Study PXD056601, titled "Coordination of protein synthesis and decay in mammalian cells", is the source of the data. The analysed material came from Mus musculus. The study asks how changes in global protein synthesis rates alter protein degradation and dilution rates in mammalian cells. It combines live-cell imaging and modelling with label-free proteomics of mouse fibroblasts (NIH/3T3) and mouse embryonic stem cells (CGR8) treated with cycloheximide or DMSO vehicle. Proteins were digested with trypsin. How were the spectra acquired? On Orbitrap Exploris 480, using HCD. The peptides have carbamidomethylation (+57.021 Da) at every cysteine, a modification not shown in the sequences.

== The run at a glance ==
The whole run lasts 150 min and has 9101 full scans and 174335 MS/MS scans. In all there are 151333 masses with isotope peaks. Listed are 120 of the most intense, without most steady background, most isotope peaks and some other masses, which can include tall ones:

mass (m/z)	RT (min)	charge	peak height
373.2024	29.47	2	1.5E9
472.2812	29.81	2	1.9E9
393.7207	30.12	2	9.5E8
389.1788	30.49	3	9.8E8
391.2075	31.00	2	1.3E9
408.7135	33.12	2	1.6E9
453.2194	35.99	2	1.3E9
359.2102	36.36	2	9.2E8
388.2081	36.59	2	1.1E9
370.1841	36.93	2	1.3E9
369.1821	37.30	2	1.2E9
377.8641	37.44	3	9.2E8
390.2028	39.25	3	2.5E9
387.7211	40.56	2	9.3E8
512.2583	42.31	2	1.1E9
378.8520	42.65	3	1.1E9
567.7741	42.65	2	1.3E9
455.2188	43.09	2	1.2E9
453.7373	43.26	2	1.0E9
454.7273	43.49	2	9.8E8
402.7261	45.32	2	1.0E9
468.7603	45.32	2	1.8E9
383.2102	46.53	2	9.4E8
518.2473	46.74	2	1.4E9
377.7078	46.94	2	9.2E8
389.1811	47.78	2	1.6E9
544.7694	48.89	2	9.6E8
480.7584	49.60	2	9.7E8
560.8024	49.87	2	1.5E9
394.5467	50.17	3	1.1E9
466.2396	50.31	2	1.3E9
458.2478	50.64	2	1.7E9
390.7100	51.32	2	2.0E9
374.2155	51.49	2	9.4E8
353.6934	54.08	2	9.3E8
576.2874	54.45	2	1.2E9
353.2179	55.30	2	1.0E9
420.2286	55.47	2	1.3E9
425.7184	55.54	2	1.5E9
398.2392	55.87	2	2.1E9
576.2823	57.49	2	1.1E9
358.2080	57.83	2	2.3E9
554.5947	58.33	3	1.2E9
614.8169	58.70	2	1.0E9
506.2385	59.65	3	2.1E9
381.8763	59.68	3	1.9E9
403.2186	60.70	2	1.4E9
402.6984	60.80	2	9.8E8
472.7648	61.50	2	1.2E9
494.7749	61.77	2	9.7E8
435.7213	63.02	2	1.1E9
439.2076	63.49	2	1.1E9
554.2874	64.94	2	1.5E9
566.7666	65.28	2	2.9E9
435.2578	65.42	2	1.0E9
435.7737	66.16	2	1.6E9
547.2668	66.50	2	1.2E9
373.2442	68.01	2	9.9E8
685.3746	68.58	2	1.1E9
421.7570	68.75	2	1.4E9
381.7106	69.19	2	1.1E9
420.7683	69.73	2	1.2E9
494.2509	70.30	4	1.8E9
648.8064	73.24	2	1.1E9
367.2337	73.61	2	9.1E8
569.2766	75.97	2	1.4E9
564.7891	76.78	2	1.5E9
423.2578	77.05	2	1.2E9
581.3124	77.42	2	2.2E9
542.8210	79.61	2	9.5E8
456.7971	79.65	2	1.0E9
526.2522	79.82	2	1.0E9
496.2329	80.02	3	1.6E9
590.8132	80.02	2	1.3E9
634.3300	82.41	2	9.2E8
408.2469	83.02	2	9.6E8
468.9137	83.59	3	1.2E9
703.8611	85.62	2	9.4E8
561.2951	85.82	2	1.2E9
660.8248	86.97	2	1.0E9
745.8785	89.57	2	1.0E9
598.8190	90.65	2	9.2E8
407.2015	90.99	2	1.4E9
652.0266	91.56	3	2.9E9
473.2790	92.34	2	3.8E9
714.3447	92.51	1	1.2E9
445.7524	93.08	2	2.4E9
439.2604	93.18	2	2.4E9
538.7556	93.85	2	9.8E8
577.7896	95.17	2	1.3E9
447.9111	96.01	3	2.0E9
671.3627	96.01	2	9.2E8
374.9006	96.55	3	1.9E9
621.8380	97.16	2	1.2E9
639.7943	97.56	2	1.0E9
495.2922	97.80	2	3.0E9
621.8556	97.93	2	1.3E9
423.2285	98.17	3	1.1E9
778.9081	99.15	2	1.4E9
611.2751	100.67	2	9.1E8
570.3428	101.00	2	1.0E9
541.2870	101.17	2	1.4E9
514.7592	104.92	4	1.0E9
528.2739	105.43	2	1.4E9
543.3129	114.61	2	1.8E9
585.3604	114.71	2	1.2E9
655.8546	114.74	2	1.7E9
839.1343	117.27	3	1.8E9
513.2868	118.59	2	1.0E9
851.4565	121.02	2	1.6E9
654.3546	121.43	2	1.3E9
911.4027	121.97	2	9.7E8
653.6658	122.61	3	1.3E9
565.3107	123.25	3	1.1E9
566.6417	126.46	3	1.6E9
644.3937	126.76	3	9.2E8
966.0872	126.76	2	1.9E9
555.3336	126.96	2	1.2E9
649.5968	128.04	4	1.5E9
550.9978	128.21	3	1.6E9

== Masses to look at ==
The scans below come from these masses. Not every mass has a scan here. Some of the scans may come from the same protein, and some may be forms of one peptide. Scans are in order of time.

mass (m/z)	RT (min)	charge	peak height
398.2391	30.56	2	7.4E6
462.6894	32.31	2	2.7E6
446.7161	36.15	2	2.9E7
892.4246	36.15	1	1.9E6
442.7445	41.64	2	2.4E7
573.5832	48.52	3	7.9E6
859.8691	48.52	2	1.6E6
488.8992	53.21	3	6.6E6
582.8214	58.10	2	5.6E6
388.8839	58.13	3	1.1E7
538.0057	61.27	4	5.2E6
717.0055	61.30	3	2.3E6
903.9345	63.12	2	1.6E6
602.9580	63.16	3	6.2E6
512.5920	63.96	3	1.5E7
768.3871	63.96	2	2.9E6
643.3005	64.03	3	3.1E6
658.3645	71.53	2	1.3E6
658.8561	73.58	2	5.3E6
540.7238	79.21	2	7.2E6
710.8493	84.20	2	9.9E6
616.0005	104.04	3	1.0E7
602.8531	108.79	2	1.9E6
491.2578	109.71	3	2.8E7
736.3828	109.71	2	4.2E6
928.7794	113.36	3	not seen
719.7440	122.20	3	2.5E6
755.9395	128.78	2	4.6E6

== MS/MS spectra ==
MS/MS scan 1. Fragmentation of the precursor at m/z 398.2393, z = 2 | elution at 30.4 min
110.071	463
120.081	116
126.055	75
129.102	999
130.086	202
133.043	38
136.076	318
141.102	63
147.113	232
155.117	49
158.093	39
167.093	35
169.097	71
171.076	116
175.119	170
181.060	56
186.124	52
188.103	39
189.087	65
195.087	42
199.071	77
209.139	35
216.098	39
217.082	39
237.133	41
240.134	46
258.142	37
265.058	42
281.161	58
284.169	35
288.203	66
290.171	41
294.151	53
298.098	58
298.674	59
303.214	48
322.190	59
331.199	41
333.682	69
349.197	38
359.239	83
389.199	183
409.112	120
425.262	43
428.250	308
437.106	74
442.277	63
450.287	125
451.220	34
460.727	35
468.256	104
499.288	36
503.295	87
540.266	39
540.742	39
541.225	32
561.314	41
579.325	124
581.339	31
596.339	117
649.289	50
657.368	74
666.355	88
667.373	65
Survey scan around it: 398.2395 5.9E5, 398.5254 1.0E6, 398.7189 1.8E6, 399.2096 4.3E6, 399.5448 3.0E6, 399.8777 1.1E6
Ions assigned:
* 147.11 = y1
* 331.20 = y3
* 428.25 = y4
* 499.29 = y5
* 596.34 = y6
* 298.67 = y6^2
* 667.37 = y7
* 129.10 = y1-H2O
* 130.09 = y1-NH3
Candidate: KAPAPPSK - very high, 99%

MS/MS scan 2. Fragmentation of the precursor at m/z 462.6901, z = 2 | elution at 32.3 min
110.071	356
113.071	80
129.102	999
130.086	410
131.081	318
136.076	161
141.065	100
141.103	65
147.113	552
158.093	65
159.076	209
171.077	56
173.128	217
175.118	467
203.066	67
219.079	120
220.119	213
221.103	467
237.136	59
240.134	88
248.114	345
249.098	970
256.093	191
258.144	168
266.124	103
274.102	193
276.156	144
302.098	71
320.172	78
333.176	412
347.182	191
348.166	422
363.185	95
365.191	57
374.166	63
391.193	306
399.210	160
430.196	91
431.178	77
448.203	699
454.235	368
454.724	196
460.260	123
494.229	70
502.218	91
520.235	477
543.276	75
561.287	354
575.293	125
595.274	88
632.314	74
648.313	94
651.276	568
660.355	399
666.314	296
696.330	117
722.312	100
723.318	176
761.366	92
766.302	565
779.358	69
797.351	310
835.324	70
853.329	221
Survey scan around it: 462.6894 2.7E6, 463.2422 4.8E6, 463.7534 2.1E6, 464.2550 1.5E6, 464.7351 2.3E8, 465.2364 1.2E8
Ions assigned:
* 175.12 = y1
* 391.19 = y3
* 520.24 = y4
* 651.28 = y5
* 766.30 = y6
* 853.33 = y7
* 159.08 = b2
* 274.10 = b3
* 158.09 = y1-NH3
* 374.17 = y3-NH3
* 835.32 = y7-H2O
* 141.07 = b2-H2O
* 256.09 = b3-H2O
* 131.08 = a2
Candidate: ASDMETDR - very high, 99%
Probable second peptide in the scan: QHVIDGEK [z=2] - y1 147.11, b2 266.12, y2 276.16, y3 333.18, b3 365.19, y4 448.20, y5 561.29, y6 660.36

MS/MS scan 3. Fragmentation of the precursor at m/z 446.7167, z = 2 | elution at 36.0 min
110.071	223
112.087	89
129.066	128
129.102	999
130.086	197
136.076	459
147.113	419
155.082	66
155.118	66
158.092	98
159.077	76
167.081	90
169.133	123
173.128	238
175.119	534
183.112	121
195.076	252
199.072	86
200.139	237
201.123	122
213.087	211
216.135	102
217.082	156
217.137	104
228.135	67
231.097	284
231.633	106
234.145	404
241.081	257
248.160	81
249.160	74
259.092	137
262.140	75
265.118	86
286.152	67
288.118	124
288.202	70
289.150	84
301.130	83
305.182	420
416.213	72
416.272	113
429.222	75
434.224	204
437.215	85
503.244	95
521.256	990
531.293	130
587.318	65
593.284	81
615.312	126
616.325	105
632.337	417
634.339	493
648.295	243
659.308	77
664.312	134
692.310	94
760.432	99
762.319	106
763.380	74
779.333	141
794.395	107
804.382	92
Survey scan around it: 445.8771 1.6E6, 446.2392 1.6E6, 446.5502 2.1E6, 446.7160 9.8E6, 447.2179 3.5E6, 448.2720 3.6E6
Ions assigned:
* 147.11 = y1
* 234.15 = y2
* 305.18 = y3
* 434.22 = y4
* 521.26 = y5
* 634.34 = y6
* 763.38 = y7
* 259.09 = b2
* 129.10 = y1-H2O
* 130.09 = y1-NH3
* 216.14 = y2-H2O
* 416.21 = y4-H2O
* 503.24 = y5-H2O
* 616.33 = y6-H2O
* 241.08 = b2-H2O
* 231.10 = a2
* 288.12 = internal SEA
Candidate: EELSEASK - very high, 99%

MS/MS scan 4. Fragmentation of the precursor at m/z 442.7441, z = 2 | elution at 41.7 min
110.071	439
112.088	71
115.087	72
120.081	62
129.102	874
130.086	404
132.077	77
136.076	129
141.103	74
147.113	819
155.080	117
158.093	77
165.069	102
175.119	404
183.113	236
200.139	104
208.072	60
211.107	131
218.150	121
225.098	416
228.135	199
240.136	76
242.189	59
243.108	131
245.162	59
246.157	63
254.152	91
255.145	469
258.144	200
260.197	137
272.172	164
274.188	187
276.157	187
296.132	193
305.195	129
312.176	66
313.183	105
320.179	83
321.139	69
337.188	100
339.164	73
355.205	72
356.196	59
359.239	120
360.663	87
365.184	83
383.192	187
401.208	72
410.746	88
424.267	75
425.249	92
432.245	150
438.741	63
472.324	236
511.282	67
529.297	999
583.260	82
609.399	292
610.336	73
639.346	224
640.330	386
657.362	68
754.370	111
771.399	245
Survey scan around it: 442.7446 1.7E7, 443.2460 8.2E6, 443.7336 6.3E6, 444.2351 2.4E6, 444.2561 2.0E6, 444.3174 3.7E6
Ions assigned:
* 147.11 = y1
* 276.16 = y2
* 432.25 = y4
* 529.30 = y5
* 657.36 = y6
* 771.40 = y7
* 228.14 = b2
* 356.20 = b3
* 129.10 = y1-H2O
* 130.09 = y1-NH3
* 258.14 = y2-H2O
* 511.28 = y5-H2O
* 639.35 = y6-H2O
* 640.33 = y6-NH3
* 320.18 = y6-H2O^2
* 754.37 = y7-NH3
* 211.11 = b2-NH3
* 339.16 = b3-NH3
* 200.14 = a2
* 254.15 = internal PGV
* 383.19 = internal PGVE
Candidate: LNQPGVEK - very high, 99%

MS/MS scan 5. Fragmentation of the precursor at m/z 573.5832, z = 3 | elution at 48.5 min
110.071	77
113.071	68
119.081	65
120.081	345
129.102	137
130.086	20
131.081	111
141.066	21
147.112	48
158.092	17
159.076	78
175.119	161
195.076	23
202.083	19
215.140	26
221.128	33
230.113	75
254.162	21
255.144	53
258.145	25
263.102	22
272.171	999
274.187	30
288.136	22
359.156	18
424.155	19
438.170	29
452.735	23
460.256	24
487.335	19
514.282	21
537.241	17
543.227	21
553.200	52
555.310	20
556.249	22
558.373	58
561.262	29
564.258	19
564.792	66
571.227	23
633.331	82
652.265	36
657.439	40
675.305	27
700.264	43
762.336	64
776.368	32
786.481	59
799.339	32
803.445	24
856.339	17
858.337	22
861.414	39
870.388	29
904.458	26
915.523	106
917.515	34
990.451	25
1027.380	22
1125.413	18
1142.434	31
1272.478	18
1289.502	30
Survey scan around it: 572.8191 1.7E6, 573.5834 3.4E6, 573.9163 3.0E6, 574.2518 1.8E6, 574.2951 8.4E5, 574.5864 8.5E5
Ions assigned:
* 175.12 = y1
* 272.17 = y2
* 561.26 = y5
* 675.31 = y6
* 762.34 = y7
* 990.45 = y9
* 564.26 = y10^2
* 159.08 = b2
* 858.34 = b8
* 158.09 = y1-NH3
* 254.16 = y2-H2O
* 255.14 = y2-NH3
* 141.07 = b2-H2O
* 288.14 = b3-H2O
* 571.23 = b11-NH3^2
* 131.08 = a2
* 202.08 = internal SN
* 263.10 = internal FD
* 424.16 = internal DGNH
* 438.17 = internal GNHE
* 110.07 = H immonium
* 120.08 = F immonium
Candidate: GTFDGNHEVSNSSDPR - very high, 99%
Probable second peptide in the scan: TQEEVAALKR [z=2] - b2 230.11, b3 359.16, y4 487.34, y5 558.37, y6 657.44, y7 786.48, y8 915.52

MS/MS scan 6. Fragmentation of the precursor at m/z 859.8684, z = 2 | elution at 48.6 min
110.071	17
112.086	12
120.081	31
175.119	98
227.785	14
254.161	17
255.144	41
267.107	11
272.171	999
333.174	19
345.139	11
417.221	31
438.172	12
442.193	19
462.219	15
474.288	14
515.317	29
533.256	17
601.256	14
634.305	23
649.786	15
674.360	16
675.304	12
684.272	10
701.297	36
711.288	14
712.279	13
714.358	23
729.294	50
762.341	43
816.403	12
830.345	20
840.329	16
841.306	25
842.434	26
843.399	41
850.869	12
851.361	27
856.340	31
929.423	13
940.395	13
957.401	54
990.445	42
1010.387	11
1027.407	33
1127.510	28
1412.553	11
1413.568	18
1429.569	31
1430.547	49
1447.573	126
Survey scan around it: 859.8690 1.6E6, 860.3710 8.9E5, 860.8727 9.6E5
The same neutral mass as scan 5, at another charge and at about the same time. Recurring here: that scan's y1, y2, y6, y7 and y9.
Ions assigned:
* 175.12 = y1
* 272.17 = y2
* 675.30 = y6
* 762.34 = y7
* 990.45 = y9
* 1127.51 = y10
* 649.79 = y12^2
* 729.29 = b7
* 957.40 = b9
* 1447.57 = b14
* 254.16 = y2-H2O
* 255.14 = y2-NH3
* 843.40 = y8-H2O
* 711.29 = b7-H2O
* 840.33 = b8-H2O
* 841.31 = b8-NH3
* 1027.41 = b10-NH3
* 1429.57 = b14-H2O
* 1430.55 = b14-NH3
* 701.30 = a7
* 850.87 = precursor-H2O^2
* 851.36 = precursor-NH3^2
* 267.11 = internal HE
* 438.17 = internal GNHE
* 110.07 = H immonium
* 112.09 = R-NH3 immonium
* 120.08 = F immonium
Candidate: GTFDGNHEVSNSSDPR - high, 90%

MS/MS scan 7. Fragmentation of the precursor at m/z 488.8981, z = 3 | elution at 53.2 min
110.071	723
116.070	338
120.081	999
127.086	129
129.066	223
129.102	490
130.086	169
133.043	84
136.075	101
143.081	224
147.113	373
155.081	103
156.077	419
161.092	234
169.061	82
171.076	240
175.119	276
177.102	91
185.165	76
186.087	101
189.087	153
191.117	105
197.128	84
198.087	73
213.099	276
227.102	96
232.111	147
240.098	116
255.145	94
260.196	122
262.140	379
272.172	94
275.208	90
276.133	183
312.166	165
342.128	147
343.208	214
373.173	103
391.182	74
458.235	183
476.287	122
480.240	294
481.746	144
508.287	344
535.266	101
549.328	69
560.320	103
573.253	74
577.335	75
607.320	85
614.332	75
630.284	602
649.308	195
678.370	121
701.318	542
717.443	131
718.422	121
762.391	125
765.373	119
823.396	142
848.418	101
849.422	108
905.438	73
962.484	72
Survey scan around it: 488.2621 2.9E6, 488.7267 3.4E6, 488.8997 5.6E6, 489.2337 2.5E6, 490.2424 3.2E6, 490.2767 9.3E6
Ions assigned:
* 156.08 = y1
* 213.10 = y2
* 312.17 = y3
* 508.29 = y5
* 962.48 = y9
* 481.75 = y9^2
* 189.09 = b2
* 171.08 = b2-H2O
* 161.09 = a2
* 110.07 = H immonium
* 136.08 = Y immonium
Candidate: STEGQGPYHPVVGH - moderate, 80%

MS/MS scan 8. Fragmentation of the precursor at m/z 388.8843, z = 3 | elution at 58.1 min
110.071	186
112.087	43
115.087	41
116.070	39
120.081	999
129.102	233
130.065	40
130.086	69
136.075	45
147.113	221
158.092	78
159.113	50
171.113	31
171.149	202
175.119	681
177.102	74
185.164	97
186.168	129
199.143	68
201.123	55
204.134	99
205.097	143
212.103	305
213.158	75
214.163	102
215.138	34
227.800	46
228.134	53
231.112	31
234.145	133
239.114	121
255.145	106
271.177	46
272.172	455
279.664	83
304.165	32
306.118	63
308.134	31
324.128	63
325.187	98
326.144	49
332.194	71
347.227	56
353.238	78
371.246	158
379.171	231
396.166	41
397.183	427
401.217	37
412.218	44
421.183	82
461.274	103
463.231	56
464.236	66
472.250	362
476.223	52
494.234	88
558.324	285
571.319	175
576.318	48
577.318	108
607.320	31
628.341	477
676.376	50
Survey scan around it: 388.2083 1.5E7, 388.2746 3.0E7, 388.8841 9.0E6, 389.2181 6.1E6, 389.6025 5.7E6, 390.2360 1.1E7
Ions assigned:
* 147.11 = y1
* 234.15 = y2
* 347.23 = y3
* 461.27 = y4
* 558.32 = y5
* 279.66 = y5^2
* 239.11 = b2
* 326.14 = b3
* 397.18 = b4
* 494.23 = b5
* 607.32 = b6
* 304.17 = b6^2
* 129.10 = y1-H2O
* 130.09 = y1-NH3
* 308.13 = b3-H2O
* 379.17 = b4-H2O
* 476.22 = b5-H2O
* 325.19 = internal LPN
* 412.22 = internal PNIS
* 110.07 = H immonium
Candidate: THSAPLPNISK - very high, 99%

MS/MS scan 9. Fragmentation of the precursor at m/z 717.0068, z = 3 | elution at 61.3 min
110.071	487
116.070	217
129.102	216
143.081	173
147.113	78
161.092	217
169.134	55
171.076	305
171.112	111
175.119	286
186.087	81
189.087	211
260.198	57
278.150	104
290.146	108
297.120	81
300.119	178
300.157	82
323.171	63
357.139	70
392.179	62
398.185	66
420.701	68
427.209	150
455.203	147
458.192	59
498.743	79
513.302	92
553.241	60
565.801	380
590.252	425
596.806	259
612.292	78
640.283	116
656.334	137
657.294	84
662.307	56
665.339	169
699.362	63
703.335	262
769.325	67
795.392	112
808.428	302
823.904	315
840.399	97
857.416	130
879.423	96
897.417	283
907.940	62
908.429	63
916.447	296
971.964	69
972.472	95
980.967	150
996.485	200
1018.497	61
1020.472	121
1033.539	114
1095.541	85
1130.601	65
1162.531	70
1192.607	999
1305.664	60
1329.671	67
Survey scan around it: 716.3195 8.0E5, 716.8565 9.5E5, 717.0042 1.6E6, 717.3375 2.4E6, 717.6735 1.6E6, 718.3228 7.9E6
Ions assigned:
* 175.12 = y1
* 290.15 = y2
* 590.25 = y5
* 703.34 = y6
* 840.40 = y7
* 420.70 = y7^2
* 897.42 = y8
* 996.49 = y9
* 498.74 = y9^2
* 1095.54 = y10
* 1192.61 = y11
* 596.81 = y11^2
* 1329.67 = y12
* 665.34 = y12^2
* 795.39 = y14^2
* 823.90 = y15^2
* 916.45 = y17^2
* 980.97 = y18^2
* 189.09 = b2
* 656.33 = y12-H2O^2
* 907.94 = y17-NH3^2
* 971.96 = y18-H2O^2
* 171.08 = b2-H2O
* 300.12 = b3-H2O
* 357.14 = b4-H2O
* 161.09 = a2
* 171.11 = internal IG
* 186.09 = internal GQ
* 398.19 = internal PYH
* 455.20 = internal GPYH
* 110.07 = H immonium
* 972.47 = y18-H2O^2 iso1
Candidate: STEGQGPYHPVVGHIGNEDR - very high, 99%

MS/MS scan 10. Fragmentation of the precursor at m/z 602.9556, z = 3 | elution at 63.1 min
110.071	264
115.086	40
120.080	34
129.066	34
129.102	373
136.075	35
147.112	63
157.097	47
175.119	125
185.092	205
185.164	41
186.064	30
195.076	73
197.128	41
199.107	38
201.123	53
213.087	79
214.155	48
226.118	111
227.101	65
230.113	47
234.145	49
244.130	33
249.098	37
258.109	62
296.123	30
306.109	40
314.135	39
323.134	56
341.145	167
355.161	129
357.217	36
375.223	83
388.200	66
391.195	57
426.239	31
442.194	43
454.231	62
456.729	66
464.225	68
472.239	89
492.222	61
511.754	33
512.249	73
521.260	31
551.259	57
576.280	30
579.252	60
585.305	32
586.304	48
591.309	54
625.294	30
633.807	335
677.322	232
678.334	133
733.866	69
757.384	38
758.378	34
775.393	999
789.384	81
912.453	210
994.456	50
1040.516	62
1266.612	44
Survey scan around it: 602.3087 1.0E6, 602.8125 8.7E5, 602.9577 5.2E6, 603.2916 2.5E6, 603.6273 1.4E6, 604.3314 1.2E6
Ions assigned:
* 175.12 = y1
* 391.20 = y3
* 591.31 = y5
* 678.33 = y6
* 775.39 = y7
* 388.20 = y7^2
* 912.45 = y8
* 456.73 = y8^2
* 1040.52 = y9
* 1266.61 = y11
* 633.81 = y11^2
* 677.32 = y12^2
* 733.87 = y13^2
* 213.09 = b2
* 341.15 = b3
* 454.23 = b4
* 244.13 = y4-NH3^2
* 757.38 = y7-H2O
* 511.75 = y9-H2O^2
* 512.25 = y9-NH3^2
* 576.28 = y10-H2O^2
* 625.29 = y11-NH3^2
* 789.38 = y14-NH3^2
* 195.08 = b2-H2O
* 323.13 = b3-H2O
* 185.09 = a2
* 199.11 = internal PE-CO
* 201.12 = internal LS
* 226.12 = internal PQ
* 227.10 = internal PE
* 230.11 = internal EQ-CO
* 258.11 = internal EQ
* 296.12 = internal SPE-H2O
* 314.14 = internal SPE
* 355.16 = internal PEQ
* 442.19 = internal SPEQ
* 472.24 = internal PSSLS
* 492.22 = internal PEQH
* 110.07 = H immonium
Candidate: DPQLSPEQHPSSLSER - very high, 99%

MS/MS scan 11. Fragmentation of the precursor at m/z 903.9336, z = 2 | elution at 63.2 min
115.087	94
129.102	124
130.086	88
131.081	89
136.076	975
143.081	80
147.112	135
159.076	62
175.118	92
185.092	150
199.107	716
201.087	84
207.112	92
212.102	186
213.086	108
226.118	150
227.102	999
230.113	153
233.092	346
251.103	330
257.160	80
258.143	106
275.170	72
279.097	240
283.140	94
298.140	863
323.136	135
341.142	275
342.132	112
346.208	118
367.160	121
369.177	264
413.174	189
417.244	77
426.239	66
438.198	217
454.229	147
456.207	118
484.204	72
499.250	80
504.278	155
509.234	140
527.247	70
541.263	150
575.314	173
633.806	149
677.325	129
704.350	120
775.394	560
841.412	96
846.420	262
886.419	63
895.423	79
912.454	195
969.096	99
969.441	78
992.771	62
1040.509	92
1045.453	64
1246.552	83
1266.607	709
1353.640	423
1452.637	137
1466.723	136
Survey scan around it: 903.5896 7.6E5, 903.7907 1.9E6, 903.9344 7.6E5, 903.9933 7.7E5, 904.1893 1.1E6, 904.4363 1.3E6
The same neutral mass as scan 10, at another charge and at about the same time. Recurring here: that scan's b4, y1, y7, y8, y9, y11, y11^2 and y12^2.
Ions assigned:
* 175.12 = y1
* 504.28 = y4
* 775.39 = y7
* 912.45 = y8
* 1040.51 = y9
* 1266.61 = y11
* 633.81 = y11^2
* 1353.64 = y12
* 677.33 = y12^2
* 1466.72 = y13
* 846.42 = y15^2
* 213.09 = b2
* 341.14 = b3
* 454.23 = b4
* 541.26 = b5
* 895.42 = b8
* 323.14 = b3-H2O
* 185.09 = a2
Candidate: DPQLSPEQHPSSLSER - very high, 99%

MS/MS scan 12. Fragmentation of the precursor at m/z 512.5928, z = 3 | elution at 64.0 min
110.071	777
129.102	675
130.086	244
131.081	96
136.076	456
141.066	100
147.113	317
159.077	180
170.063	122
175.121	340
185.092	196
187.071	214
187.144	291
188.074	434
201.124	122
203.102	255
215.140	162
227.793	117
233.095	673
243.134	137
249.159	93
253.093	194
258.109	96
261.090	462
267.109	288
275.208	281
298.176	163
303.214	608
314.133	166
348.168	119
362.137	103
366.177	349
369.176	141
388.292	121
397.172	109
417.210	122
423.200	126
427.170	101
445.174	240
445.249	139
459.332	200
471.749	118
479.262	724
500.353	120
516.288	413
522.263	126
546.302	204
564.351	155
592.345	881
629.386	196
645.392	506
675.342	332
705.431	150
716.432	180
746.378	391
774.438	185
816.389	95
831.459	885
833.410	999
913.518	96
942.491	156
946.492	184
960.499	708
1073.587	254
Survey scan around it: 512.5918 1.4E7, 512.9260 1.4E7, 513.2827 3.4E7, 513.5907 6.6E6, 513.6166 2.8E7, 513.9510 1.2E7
Ions assigned:
* 147.11 = y1
* 275.21 = y2
* 388.29 = y3
* 459.33 = y4
* 645.39 = y6
* 774.44 = y7
* 831.46 = y8
* 960.50 = y9
* 1073.59 = y10
* 261.09 = b2
* 362.14 = b3
* 129.10 = y1-H2O
* 130.09 = y1-NH3
* 942.49 = y9-H2O
* 471.75 = y9-H2O^2
* 445.17 = b4-H2O
* 233.10 = a2
* 258.11 = internal GEA
Candidate: METTIEGEGEALKK - very high, 99%
Probable second peptide in the scan: HEVLLISAEQDKR [z=3] - y1 175.12, b2 267.11, y2 303.21, b3 366.18, b4 479.26, y4 546.30, b5 592.35, y5 675.34, b6 705.43, y6 746.38, y7 833.41, y8 946.49

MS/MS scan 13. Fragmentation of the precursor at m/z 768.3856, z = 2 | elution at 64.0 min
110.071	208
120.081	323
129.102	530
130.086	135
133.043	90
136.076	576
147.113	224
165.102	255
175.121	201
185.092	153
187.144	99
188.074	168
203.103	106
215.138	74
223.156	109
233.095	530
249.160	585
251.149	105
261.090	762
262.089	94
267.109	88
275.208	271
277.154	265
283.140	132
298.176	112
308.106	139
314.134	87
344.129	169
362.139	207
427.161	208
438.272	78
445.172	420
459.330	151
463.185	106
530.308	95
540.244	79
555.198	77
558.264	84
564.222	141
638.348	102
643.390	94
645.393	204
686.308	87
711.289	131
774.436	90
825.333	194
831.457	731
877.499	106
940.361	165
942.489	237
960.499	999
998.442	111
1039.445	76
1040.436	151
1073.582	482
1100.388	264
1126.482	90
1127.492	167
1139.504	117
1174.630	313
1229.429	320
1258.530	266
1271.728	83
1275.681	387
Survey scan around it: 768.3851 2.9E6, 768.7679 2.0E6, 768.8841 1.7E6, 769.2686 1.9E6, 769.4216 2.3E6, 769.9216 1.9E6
The same neutral mass as scan 12, at another charge and at about the same time. Recurring here: that scan's y1, y2, y4, y6, y7, y8, y9 and y10.
Ions assigned:
* 147.11 = y1
* 275.21 = y2
* 459.33 = y4
* 645.39 = y6
* 774.44 = y7
* 831.46 = y8
* 960.50 = y9
* 1073.58 = y10
* 1174.63 = y11
* 1275.68 = y12
* 638.35 = y12^2
* 261.09 = b2
* 362.14 = b3
* 463.19 = b4
* 129.10 = y1-H2O
* 130.09 = y1-NH3
* 942.49 = y9-H2O
* 344.13 = b3-H2O
* 445.17 = b4-H2O
* 558.26 = b5-H2O
* 233.10 = a2
* 185.09 = internal TT-H2O
* 187.14 = internal TI-CO
* 203.10 = internal TT
* 215.14 = internal TI
Candidate: METTIEGEGEALKK - very high, 99%
Probable second peptide in the scan: FCECDNFNCDR [z=2] - y1 175.12, b2 308.11, y4 564.22, y5 711.29, y6 825.33, y7 940.36, y8 1100.39, y9 1229.43

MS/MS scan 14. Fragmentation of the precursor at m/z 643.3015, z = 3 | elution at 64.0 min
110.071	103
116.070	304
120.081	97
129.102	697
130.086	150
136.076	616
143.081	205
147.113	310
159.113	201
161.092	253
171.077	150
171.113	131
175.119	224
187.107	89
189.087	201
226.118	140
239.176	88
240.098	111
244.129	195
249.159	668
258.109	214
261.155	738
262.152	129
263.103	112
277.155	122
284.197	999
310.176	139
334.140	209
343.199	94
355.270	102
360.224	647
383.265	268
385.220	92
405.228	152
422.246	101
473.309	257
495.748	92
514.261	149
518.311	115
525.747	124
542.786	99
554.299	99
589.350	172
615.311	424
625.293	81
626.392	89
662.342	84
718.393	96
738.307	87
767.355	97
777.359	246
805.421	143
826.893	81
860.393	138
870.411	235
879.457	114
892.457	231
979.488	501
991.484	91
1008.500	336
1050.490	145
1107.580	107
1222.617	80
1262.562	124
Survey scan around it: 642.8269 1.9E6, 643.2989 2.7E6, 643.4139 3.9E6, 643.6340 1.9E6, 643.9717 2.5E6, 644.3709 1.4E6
Ions assigned:
* 175.12 = y1
* 405.23 = y3
* 518.31 = y4
* 589.35 = y5
* 718.39 = y6
* 805.42 = y7
* 892.46 = y8
* 979.49 = y9
* 1107.58 = y10
* 554.30 = y10^2
* 1222.62 = y11
* 777.36 = y14^2
* 826.89 = y15^2
* 870.41 = y16^2
* 189.09 = b2
* 171.08 = b2-H2O
* 258.11 = b3-H2O
* 161.09 = a2
Candidate: STSVDDTDKSSSEAIMVR - very high, 99%

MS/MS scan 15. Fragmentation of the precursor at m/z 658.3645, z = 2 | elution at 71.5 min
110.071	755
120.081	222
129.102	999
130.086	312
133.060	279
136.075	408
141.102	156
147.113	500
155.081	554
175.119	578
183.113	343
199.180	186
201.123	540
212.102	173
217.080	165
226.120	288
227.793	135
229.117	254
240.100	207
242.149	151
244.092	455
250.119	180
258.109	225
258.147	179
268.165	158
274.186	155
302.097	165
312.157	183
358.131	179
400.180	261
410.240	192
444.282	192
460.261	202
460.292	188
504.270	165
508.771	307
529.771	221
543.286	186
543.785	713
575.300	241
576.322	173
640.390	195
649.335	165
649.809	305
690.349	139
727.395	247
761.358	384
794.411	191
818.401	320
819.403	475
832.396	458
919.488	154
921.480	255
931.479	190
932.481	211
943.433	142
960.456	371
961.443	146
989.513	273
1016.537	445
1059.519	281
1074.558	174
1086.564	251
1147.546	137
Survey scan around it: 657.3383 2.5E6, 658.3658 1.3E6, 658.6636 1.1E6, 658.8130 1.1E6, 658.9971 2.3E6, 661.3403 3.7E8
Ions assigned:
* 147.11 = y1
* 919.49 = y9
* 1016.54 = y10
* 508.77 = y10^2
* 201.12 = b2
* 129.10 = y1-H2O
* 130.09 = y1-NH3
* 183.11 = b2-H2O
Candidate: VTVPSNTISVNGK - high, 90%

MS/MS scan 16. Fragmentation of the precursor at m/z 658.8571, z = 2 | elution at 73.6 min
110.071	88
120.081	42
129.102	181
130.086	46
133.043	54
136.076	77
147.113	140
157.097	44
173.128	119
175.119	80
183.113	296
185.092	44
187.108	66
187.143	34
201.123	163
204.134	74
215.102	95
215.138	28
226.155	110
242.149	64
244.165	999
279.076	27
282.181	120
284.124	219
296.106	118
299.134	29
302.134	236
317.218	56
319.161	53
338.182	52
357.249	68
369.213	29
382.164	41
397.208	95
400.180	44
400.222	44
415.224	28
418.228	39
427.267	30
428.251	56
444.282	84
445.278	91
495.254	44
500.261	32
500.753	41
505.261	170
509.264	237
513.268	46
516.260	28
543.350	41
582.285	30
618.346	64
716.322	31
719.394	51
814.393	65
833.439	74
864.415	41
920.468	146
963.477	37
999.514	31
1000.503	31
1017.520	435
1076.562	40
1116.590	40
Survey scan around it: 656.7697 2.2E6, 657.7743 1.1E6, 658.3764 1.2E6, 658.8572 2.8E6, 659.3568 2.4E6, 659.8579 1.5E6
Relative to scan 15, this peptide measures about 0.99 Da heavier. The peaks in common include that scan's b2 and y1. Moved by the same mass, divided by the ion's charge: that scan's y9 to 920.47, y10 to 1017.52, y10^2 to 509.26.
Ions assigned:
* 147.11 = y1
* 204.13 = y2
* 319.16 = y3
* 418.23 = y4
* 505.26 = y5
* 618.35 = y6
* 719.39 = y7
* 833.44 = y8
* 920.47 = y9
* 1017.52 = y10
* 509.26 = y10^2
* 1116.59 = y11
* 201.12 = b2
* 129.10 = y1-H2O
* 130.09 = y1-NH3
* 187.11 = y2-NH3
* 302.13 = y3-NH3
* 400.22 = y4-H2O
* 999.51 = y10-H2O
* 1000.50 = y10-NH3
* 500.26 = y10-H2O^2
* 500.75 = y10-NH3^2
* 183.11 = b2-H2O
* 282.18 = b3-H2O
* 173.13 = a2
* 157.10 = internal PS-CO
* 185.09 = internal PS
* 187.14 = internal TI-CO
* 215.10 = internal VN[Deamidated]
* 215.14 = internal TI
* 299.13 = internal PSN
* 400.18 = internal PSNT
* 513.27 = internal PSNTI
Candidate: VTVPSNTISVN[Deamidated]GK - very high, 98%

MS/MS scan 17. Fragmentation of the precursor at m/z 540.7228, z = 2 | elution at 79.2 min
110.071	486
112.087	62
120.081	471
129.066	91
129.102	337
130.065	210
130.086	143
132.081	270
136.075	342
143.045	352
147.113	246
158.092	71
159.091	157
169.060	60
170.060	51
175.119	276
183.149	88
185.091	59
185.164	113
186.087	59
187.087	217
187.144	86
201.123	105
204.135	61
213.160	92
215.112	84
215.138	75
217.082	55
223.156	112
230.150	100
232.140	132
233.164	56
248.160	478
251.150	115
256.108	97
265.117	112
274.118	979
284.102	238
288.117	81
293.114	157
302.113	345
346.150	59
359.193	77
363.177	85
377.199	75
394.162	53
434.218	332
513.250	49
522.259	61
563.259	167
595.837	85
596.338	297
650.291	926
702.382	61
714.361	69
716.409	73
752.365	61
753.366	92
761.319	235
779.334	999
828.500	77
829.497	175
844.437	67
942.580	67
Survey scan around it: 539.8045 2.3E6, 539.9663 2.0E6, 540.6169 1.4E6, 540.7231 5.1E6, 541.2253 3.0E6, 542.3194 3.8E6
Ions assigned:
* 175.12 = y1
* 232.14 = y2
* 363.18 = y3
* 434.22 = y4
* 563.26 = y5
* 650.29 = y6
* 779.33 = y7
* 302.11 = b2
* 158.09 = y1-NH3
* 215.11 = y2-NH3
* 346.15 = y3-NH3
* 761.32 = y7-H2O
* 284.10 = b2-H2O
* 274.12 = a2
* 217.08 = internal ES
* 288.12 = internal SEA
* 112.09 = R-NH3 immonium
* 159.09 = W immonium
Candidate: DWESEAMGR - very high, 99%

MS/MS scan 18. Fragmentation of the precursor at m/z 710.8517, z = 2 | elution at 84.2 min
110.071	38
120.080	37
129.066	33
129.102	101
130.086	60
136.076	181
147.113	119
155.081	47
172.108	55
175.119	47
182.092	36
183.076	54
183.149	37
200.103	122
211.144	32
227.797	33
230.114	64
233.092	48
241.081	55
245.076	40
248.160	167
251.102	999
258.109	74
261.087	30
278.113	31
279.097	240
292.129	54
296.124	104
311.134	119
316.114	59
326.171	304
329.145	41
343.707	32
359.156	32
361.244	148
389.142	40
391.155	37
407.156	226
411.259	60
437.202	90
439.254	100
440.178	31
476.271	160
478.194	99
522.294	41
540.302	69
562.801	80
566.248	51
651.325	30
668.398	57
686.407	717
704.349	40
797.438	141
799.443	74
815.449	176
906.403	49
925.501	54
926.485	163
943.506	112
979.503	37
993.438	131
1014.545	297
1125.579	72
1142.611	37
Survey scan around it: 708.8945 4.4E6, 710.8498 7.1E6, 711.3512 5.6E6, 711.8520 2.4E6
Ions assigned:
* 147.11 = y1
* 248.16 = y2
* 361.24 = y3
* 476.27 = y4
* 686.41 = y6
* 343.71 = y6^2
* 815.45 = y7
* 943.51 = y8
* 1014.55 = y9
* 1142.61 = y10
* 279.10 = b2
* 407.16 = b3
* 478.19 = b4
* 129.10 = y1-H2O
* 130.09 = y1-NH3
* 668.40 = y6-H2O
* 797.44 = y7-H2O
* 925.50 = y8-H2O
* 926.49 = y8-NH3
* 1125.58 = y10-NH3
* 562.80 = y10-H2O^2
* 261.09 = b2-H2O
* 389.14 = b3-H2O
* 251.10 = a2
* 172.11 = internal QA-CO
* 183.15 = internal PL-CO
* 200.10 = internal QA
* 211.14 = internal PL
* 230.11 = internal QE-CO
* 258.11 = internal QE
* 292.13 = internal YQ
* 311.13 = internal AQE-H2O
* 326.17 = internal PLD
* 329.15 = internal AQE
* 439.25 = internal PLDL
* 540.30 = internal PLDLT
* 136.08 = Y immonium
Candidate: DYQAQEPLDLTK - very high, 99%

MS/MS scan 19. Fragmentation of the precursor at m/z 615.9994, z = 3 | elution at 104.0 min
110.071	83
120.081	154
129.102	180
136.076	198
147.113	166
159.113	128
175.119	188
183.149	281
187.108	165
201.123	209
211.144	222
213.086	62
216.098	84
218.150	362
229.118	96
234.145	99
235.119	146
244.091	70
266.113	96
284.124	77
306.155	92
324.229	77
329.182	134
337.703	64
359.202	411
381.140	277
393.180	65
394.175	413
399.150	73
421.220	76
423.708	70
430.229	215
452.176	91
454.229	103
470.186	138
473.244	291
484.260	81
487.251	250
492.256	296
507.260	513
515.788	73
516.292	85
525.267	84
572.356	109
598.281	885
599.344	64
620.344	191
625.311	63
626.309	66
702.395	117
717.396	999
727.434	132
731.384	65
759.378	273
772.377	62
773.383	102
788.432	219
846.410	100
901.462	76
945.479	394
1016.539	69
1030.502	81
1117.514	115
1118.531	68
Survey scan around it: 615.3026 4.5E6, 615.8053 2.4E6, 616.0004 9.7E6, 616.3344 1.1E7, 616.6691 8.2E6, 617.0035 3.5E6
Ions assigned:
* 147.11 = y1
* 234.15 = y2
* 394.18 = y3
* 507.26 = y4
* 620.34 = y5
* 717.40 = y6
* 359.20 = y6^2
* 788.43 = y7
* 1016.54 = y9
* 187.11 = b2
* 421.22 = b4
* 492.26 = b5
* 702.40 = b7
* 945.48 = b9
* 473.24 = b9^2
* 129.10 = y1-H2O
* 159.11 = a2
* 183.15 = internal PL-CO
* 201.12 = internal DL-CO
* 211.14 = internal PL
* 216.10 = internal QD-CO
* 229.12 = internal DL
* 235.12 = internal PH
* 244.09 = internal QD
* 306.16 = internal PHA
* 324.23 = internal PII
* 454.23 = internal PLQD
* 484.26 = internal PIIC
* 516.29 = internal PHAPL
* 110.07 = H immonium
Candidate: VSPHAPLQDLAPIICSK - very high, 99%

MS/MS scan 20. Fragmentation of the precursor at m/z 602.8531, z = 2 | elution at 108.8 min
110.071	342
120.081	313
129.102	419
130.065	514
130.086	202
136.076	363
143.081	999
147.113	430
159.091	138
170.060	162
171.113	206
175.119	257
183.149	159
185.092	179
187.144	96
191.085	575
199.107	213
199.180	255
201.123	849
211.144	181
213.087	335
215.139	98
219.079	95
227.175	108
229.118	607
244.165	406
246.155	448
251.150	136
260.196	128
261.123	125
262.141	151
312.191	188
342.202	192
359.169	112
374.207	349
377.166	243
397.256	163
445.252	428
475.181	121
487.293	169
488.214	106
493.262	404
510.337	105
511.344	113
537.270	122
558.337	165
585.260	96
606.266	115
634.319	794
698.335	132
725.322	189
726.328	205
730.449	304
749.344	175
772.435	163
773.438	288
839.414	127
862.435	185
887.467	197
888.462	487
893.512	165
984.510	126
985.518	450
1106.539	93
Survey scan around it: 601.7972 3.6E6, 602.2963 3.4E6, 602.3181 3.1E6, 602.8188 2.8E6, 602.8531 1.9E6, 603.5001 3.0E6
Ions assigned:
* 147.11 = y1
* 244.17 = y2
* 730.45 = y6
* 893.51 = y7
* 199.11 = b2
* 312.19 = b3
* 129.10 = y1-H2O
* 130.09 = y1-NH3
* 171.11 = a2
* 136.08 = Y immonium
Candidate: TPLYPYLLPK - high, 90%

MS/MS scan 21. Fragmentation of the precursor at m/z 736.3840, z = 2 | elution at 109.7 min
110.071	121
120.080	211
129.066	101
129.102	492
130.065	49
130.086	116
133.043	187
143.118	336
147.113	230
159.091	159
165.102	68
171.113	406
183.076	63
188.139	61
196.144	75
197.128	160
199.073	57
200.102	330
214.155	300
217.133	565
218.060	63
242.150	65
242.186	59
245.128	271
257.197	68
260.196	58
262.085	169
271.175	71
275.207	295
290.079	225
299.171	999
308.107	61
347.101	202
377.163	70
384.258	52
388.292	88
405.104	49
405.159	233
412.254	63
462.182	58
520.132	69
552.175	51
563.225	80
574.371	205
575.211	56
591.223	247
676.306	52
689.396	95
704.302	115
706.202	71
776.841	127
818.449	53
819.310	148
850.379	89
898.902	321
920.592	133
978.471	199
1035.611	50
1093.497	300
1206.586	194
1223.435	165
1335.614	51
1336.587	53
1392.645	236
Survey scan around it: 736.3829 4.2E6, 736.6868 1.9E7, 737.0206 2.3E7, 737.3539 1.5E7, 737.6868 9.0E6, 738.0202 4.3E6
Ions assigned:
* 147.11 = y1
* 260.20 = y2
* 920.59 = y8
* 1035.61 = y9
* 290.08 = b2
* 552.18 = b4
* 129.10 = y1-H2O
* 130.09 = y1-NH3
* 242.19 = y2-H2O
* 133.04 = a1
* 262.09 = a2
* 110.07 = H immonium
* 120.08 = F immonium
Candidate: CEFDPLHTVLLK - high, 90%
Probable second peptide in the scan: VAQIPFCGEIDCEDWIKK [z=3] - b2 171.11, y2 275.21, b3 299.17, y3 388.29, b4 412.25, y4 574.37, y5 689.40, y7 978.47, y8 1093.50, y9 1206.59, y10 1335.61, y11 1392.65

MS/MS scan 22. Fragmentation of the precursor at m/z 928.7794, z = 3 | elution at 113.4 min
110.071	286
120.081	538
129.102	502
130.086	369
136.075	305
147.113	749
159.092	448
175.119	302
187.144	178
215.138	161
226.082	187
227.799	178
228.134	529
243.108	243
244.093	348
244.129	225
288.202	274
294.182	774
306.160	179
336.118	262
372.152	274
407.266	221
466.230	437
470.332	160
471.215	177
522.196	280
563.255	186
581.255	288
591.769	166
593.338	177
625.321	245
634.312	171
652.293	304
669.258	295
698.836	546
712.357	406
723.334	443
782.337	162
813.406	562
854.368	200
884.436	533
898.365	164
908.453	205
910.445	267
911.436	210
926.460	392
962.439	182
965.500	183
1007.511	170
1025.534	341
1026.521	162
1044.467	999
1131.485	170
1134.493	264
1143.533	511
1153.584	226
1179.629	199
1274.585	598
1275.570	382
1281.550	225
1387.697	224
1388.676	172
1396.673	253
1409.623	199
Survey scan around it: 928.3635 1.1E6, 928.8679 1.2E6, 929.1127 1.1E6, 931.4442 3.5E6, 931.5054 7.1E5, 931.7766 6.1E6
Ions assigned:
* 147.11 = y1
* 625.32 = y5
* 712.36 = y6
* 813.41 = y7
* 884.44 = y8
* 1044.47 = y9
* 1143.53 = y10
* 1274.59 = y11
* 215.14 = b2
* 926.46 = b9
* 1025.53 = b10
* 1153.58 = b11
* 1396.67 = b13
* 129.10 = y1-H2O
* 130.09 = y1-NH3
* 466.23 = b5-NH3
* 723.33 = b7-NH3
* 908.45 = b9-H2O
* 1007.51 = b10-H2O
* 187.14 = a2
* 226.08 = internal NE-H2O
* 228.13 = internal VQ
* 243.11 = internal NQ
* 244.09 = internal NE
* 372.15 = internal NQE
* 136.08 = Y immonium
Candidate: TLGPNQESVVQNEIMVCATSTDYVK via the M+1 peak - very high, 99%

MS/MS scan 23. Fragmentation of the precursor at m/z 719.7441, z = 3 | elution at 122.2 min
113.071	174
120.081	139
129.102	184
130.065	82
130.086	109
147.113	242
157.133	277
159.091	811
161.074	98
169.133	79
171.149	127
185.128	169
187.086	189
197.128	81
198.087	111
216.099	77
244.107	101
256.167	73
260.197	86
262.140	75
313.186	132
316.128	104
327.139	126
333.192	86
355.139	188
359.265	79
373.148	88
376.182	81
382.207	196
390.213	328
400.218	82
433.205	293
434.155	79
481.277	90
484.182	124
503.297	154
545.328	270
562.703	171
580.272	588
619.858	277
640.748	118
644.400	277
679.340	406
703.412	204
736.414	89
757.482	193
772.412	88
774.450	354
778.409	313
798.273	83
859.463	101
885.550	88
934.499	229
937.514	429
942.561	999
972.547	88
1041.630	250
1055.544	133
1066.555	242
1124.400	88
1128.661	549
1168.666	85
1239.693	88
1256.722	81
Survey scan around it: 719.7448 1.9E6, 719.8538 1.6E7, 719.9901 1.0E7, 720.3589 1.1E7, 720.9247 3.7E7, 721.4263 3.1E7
Ions assigned:
* 859.46 = y8
* 972.55 = y9
* 1168.67 = y11
* 333.19 = b6^2
* 736.41 = b7
* 120.08 = F immonium
Candidate: AHPLVFAPGVPVIAQVVGTER - moderate, 75%; RLLEAAFEGDLGEIRQVLK - very low, 5%
More than one peptide fits the precursor and some of the fragments.
Probable second peptide in the scan: EGWEYASLIGWK [z=2] - y1 147.11, b3 373.15, y3 390.21, y4 503.30, y6 703.41, y7 774.45, y8 937.51, y9 1066.56

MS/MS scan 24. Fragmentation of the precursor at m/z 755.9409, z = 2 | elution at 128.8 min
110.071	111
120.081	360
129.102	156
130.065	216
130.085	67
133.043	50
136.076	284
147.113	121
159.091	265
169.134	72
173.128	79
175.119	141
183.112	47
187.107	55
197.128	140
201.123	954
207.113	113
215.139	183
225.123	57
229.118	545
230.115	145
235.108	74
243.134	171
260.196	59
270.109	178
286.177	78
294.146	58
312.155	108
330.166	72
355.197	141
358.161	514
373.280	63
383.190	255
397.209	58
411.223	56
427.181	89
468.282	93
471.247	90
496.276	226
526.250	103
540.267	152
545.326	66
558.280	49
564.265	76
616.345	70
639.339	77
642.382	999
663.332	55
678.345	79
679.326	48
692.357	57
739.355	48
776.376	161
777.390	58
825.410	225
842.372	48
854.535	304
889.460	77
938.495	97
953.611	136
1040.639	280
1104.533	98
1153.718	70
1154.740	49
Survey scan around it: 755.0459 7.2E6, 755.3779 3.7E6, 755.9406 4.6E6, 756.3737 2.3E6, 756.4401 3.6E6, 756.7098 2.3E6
Ions assigned:
* 147.11 = y1
* 260.20 = y2
* 373.28 = y3
* 545.33 = y5
* 642.38 = y6
* 854.54 = y8
* 953.61 = y9
* 1040.64 = y10
* 1153.72 = y11
* 229.12 = b2
* 358.16 = b3
* 471.25 = b4
* 558.28 = b5
* 129.10 = y1-H2O
* 130.09 = y1-NH3
* 540.27 = b5-H2O
* 639.34 = b6-H2O
* 201.12 = a2
* 330.17 = a3
* 187.11 = internal SV
* 215.14 = internal IE-CO
* 225.12 = internal IE-H2O
* 243.13 = internal IE
* 270.11 = internal PGD
* 286.18 = internal SVV
* 383.19 = internal LPGD
* 496.28 = internal PGDIL
Candidate: DIELSVVLPGDILK - very high, 99%

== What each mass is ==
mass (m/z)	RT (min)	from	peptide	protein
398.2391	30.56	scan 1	KAPAPPSK	Cobll1
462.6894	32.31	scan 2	ASDMETDR	Cobll1
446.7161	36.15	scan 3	EELSEASK	Cobll1
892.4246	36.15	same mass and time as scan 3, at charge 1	EELSEASK	Cobll1
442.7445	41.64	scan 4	LNQPGVEK	Cobll1
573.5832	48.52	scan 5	GTFDGNHEVSNSSDPR	Cobll1
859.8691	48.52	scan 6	GTFDGNHEVSNSSDPR	Cobll1
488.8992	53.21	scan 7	STEGQGPYHPVVGH (uncertain)	Cobll1, if the peptide is right
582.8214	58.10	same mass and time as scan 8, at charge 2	THSAPLPNISK	Cobll1
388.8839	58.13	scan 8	THSAPLPNISK	Cobll1
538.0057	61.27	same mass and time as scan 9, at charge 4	STEGQGPYHPVVGHIGNEDR	Cobll1
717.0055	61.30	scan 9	STEGQGPYHPVVGHIGNEDR	Cobll1
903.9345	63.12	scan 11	DPQLSPEQHPSSLSER	Cobll1
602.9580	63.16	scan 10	DPQLSPEQHPSSLSER	Cobll1
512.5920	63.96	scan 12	METTIEGEGEALKK	Cobll1
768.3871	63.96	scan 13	METTIEGEGEALKK	Cobll1
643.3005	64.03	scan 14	STSVDDTDKSSSEAIMVR	Cobll1
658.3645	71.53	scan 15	VTVPSNTISVNGK	Cobll1
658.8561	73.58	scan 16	VTVPSNTISVN[Deamidated]GK	Cobll1
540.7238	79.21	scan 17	DWESEAMGR	Cobll1
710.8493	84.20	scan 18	DYQAQEPLDLTK	Cobll1
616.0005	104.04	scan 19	VSPHAPLQDLAPIICSK	Cobll1
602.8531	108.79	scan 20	TPLYPYLLPK	Pld2
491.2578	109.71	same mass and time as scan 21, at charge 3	CEFDPLHTVLLK	Cobll1
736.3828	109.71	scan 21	CEFDPLHTVLLK	Cobll1
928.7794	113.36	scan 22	TLGPNQESVVQNEIMVCATSTDYVK via the M+1 peak	Cobll1
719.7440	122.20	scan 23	AHPLVFAPGVPVIAQVVGTER (uncertain)	Pld2, if the peptide is right
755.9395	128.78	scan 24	DIELSVVLPGDILK	Cobll1

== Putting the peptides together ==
- Scans 1, 2, 3, 4, 5, 6, 8, 9, 10, 11, 12, 13, 14, 15, 16, 17, 18, 19, 21, 22 and 24: 17 peptides of Cordon-bleu protein-like 1 (Cobll1, Q3UMF0). These scans cover residues 101-114, 207-247, 364-381, 403-410, 504-511, 563-582, 592-616, 622-643, 673-680, 695-710, 830-838, 989-1015 and 1246-1258 of its 1273 residues. Scan 7 may belong here too.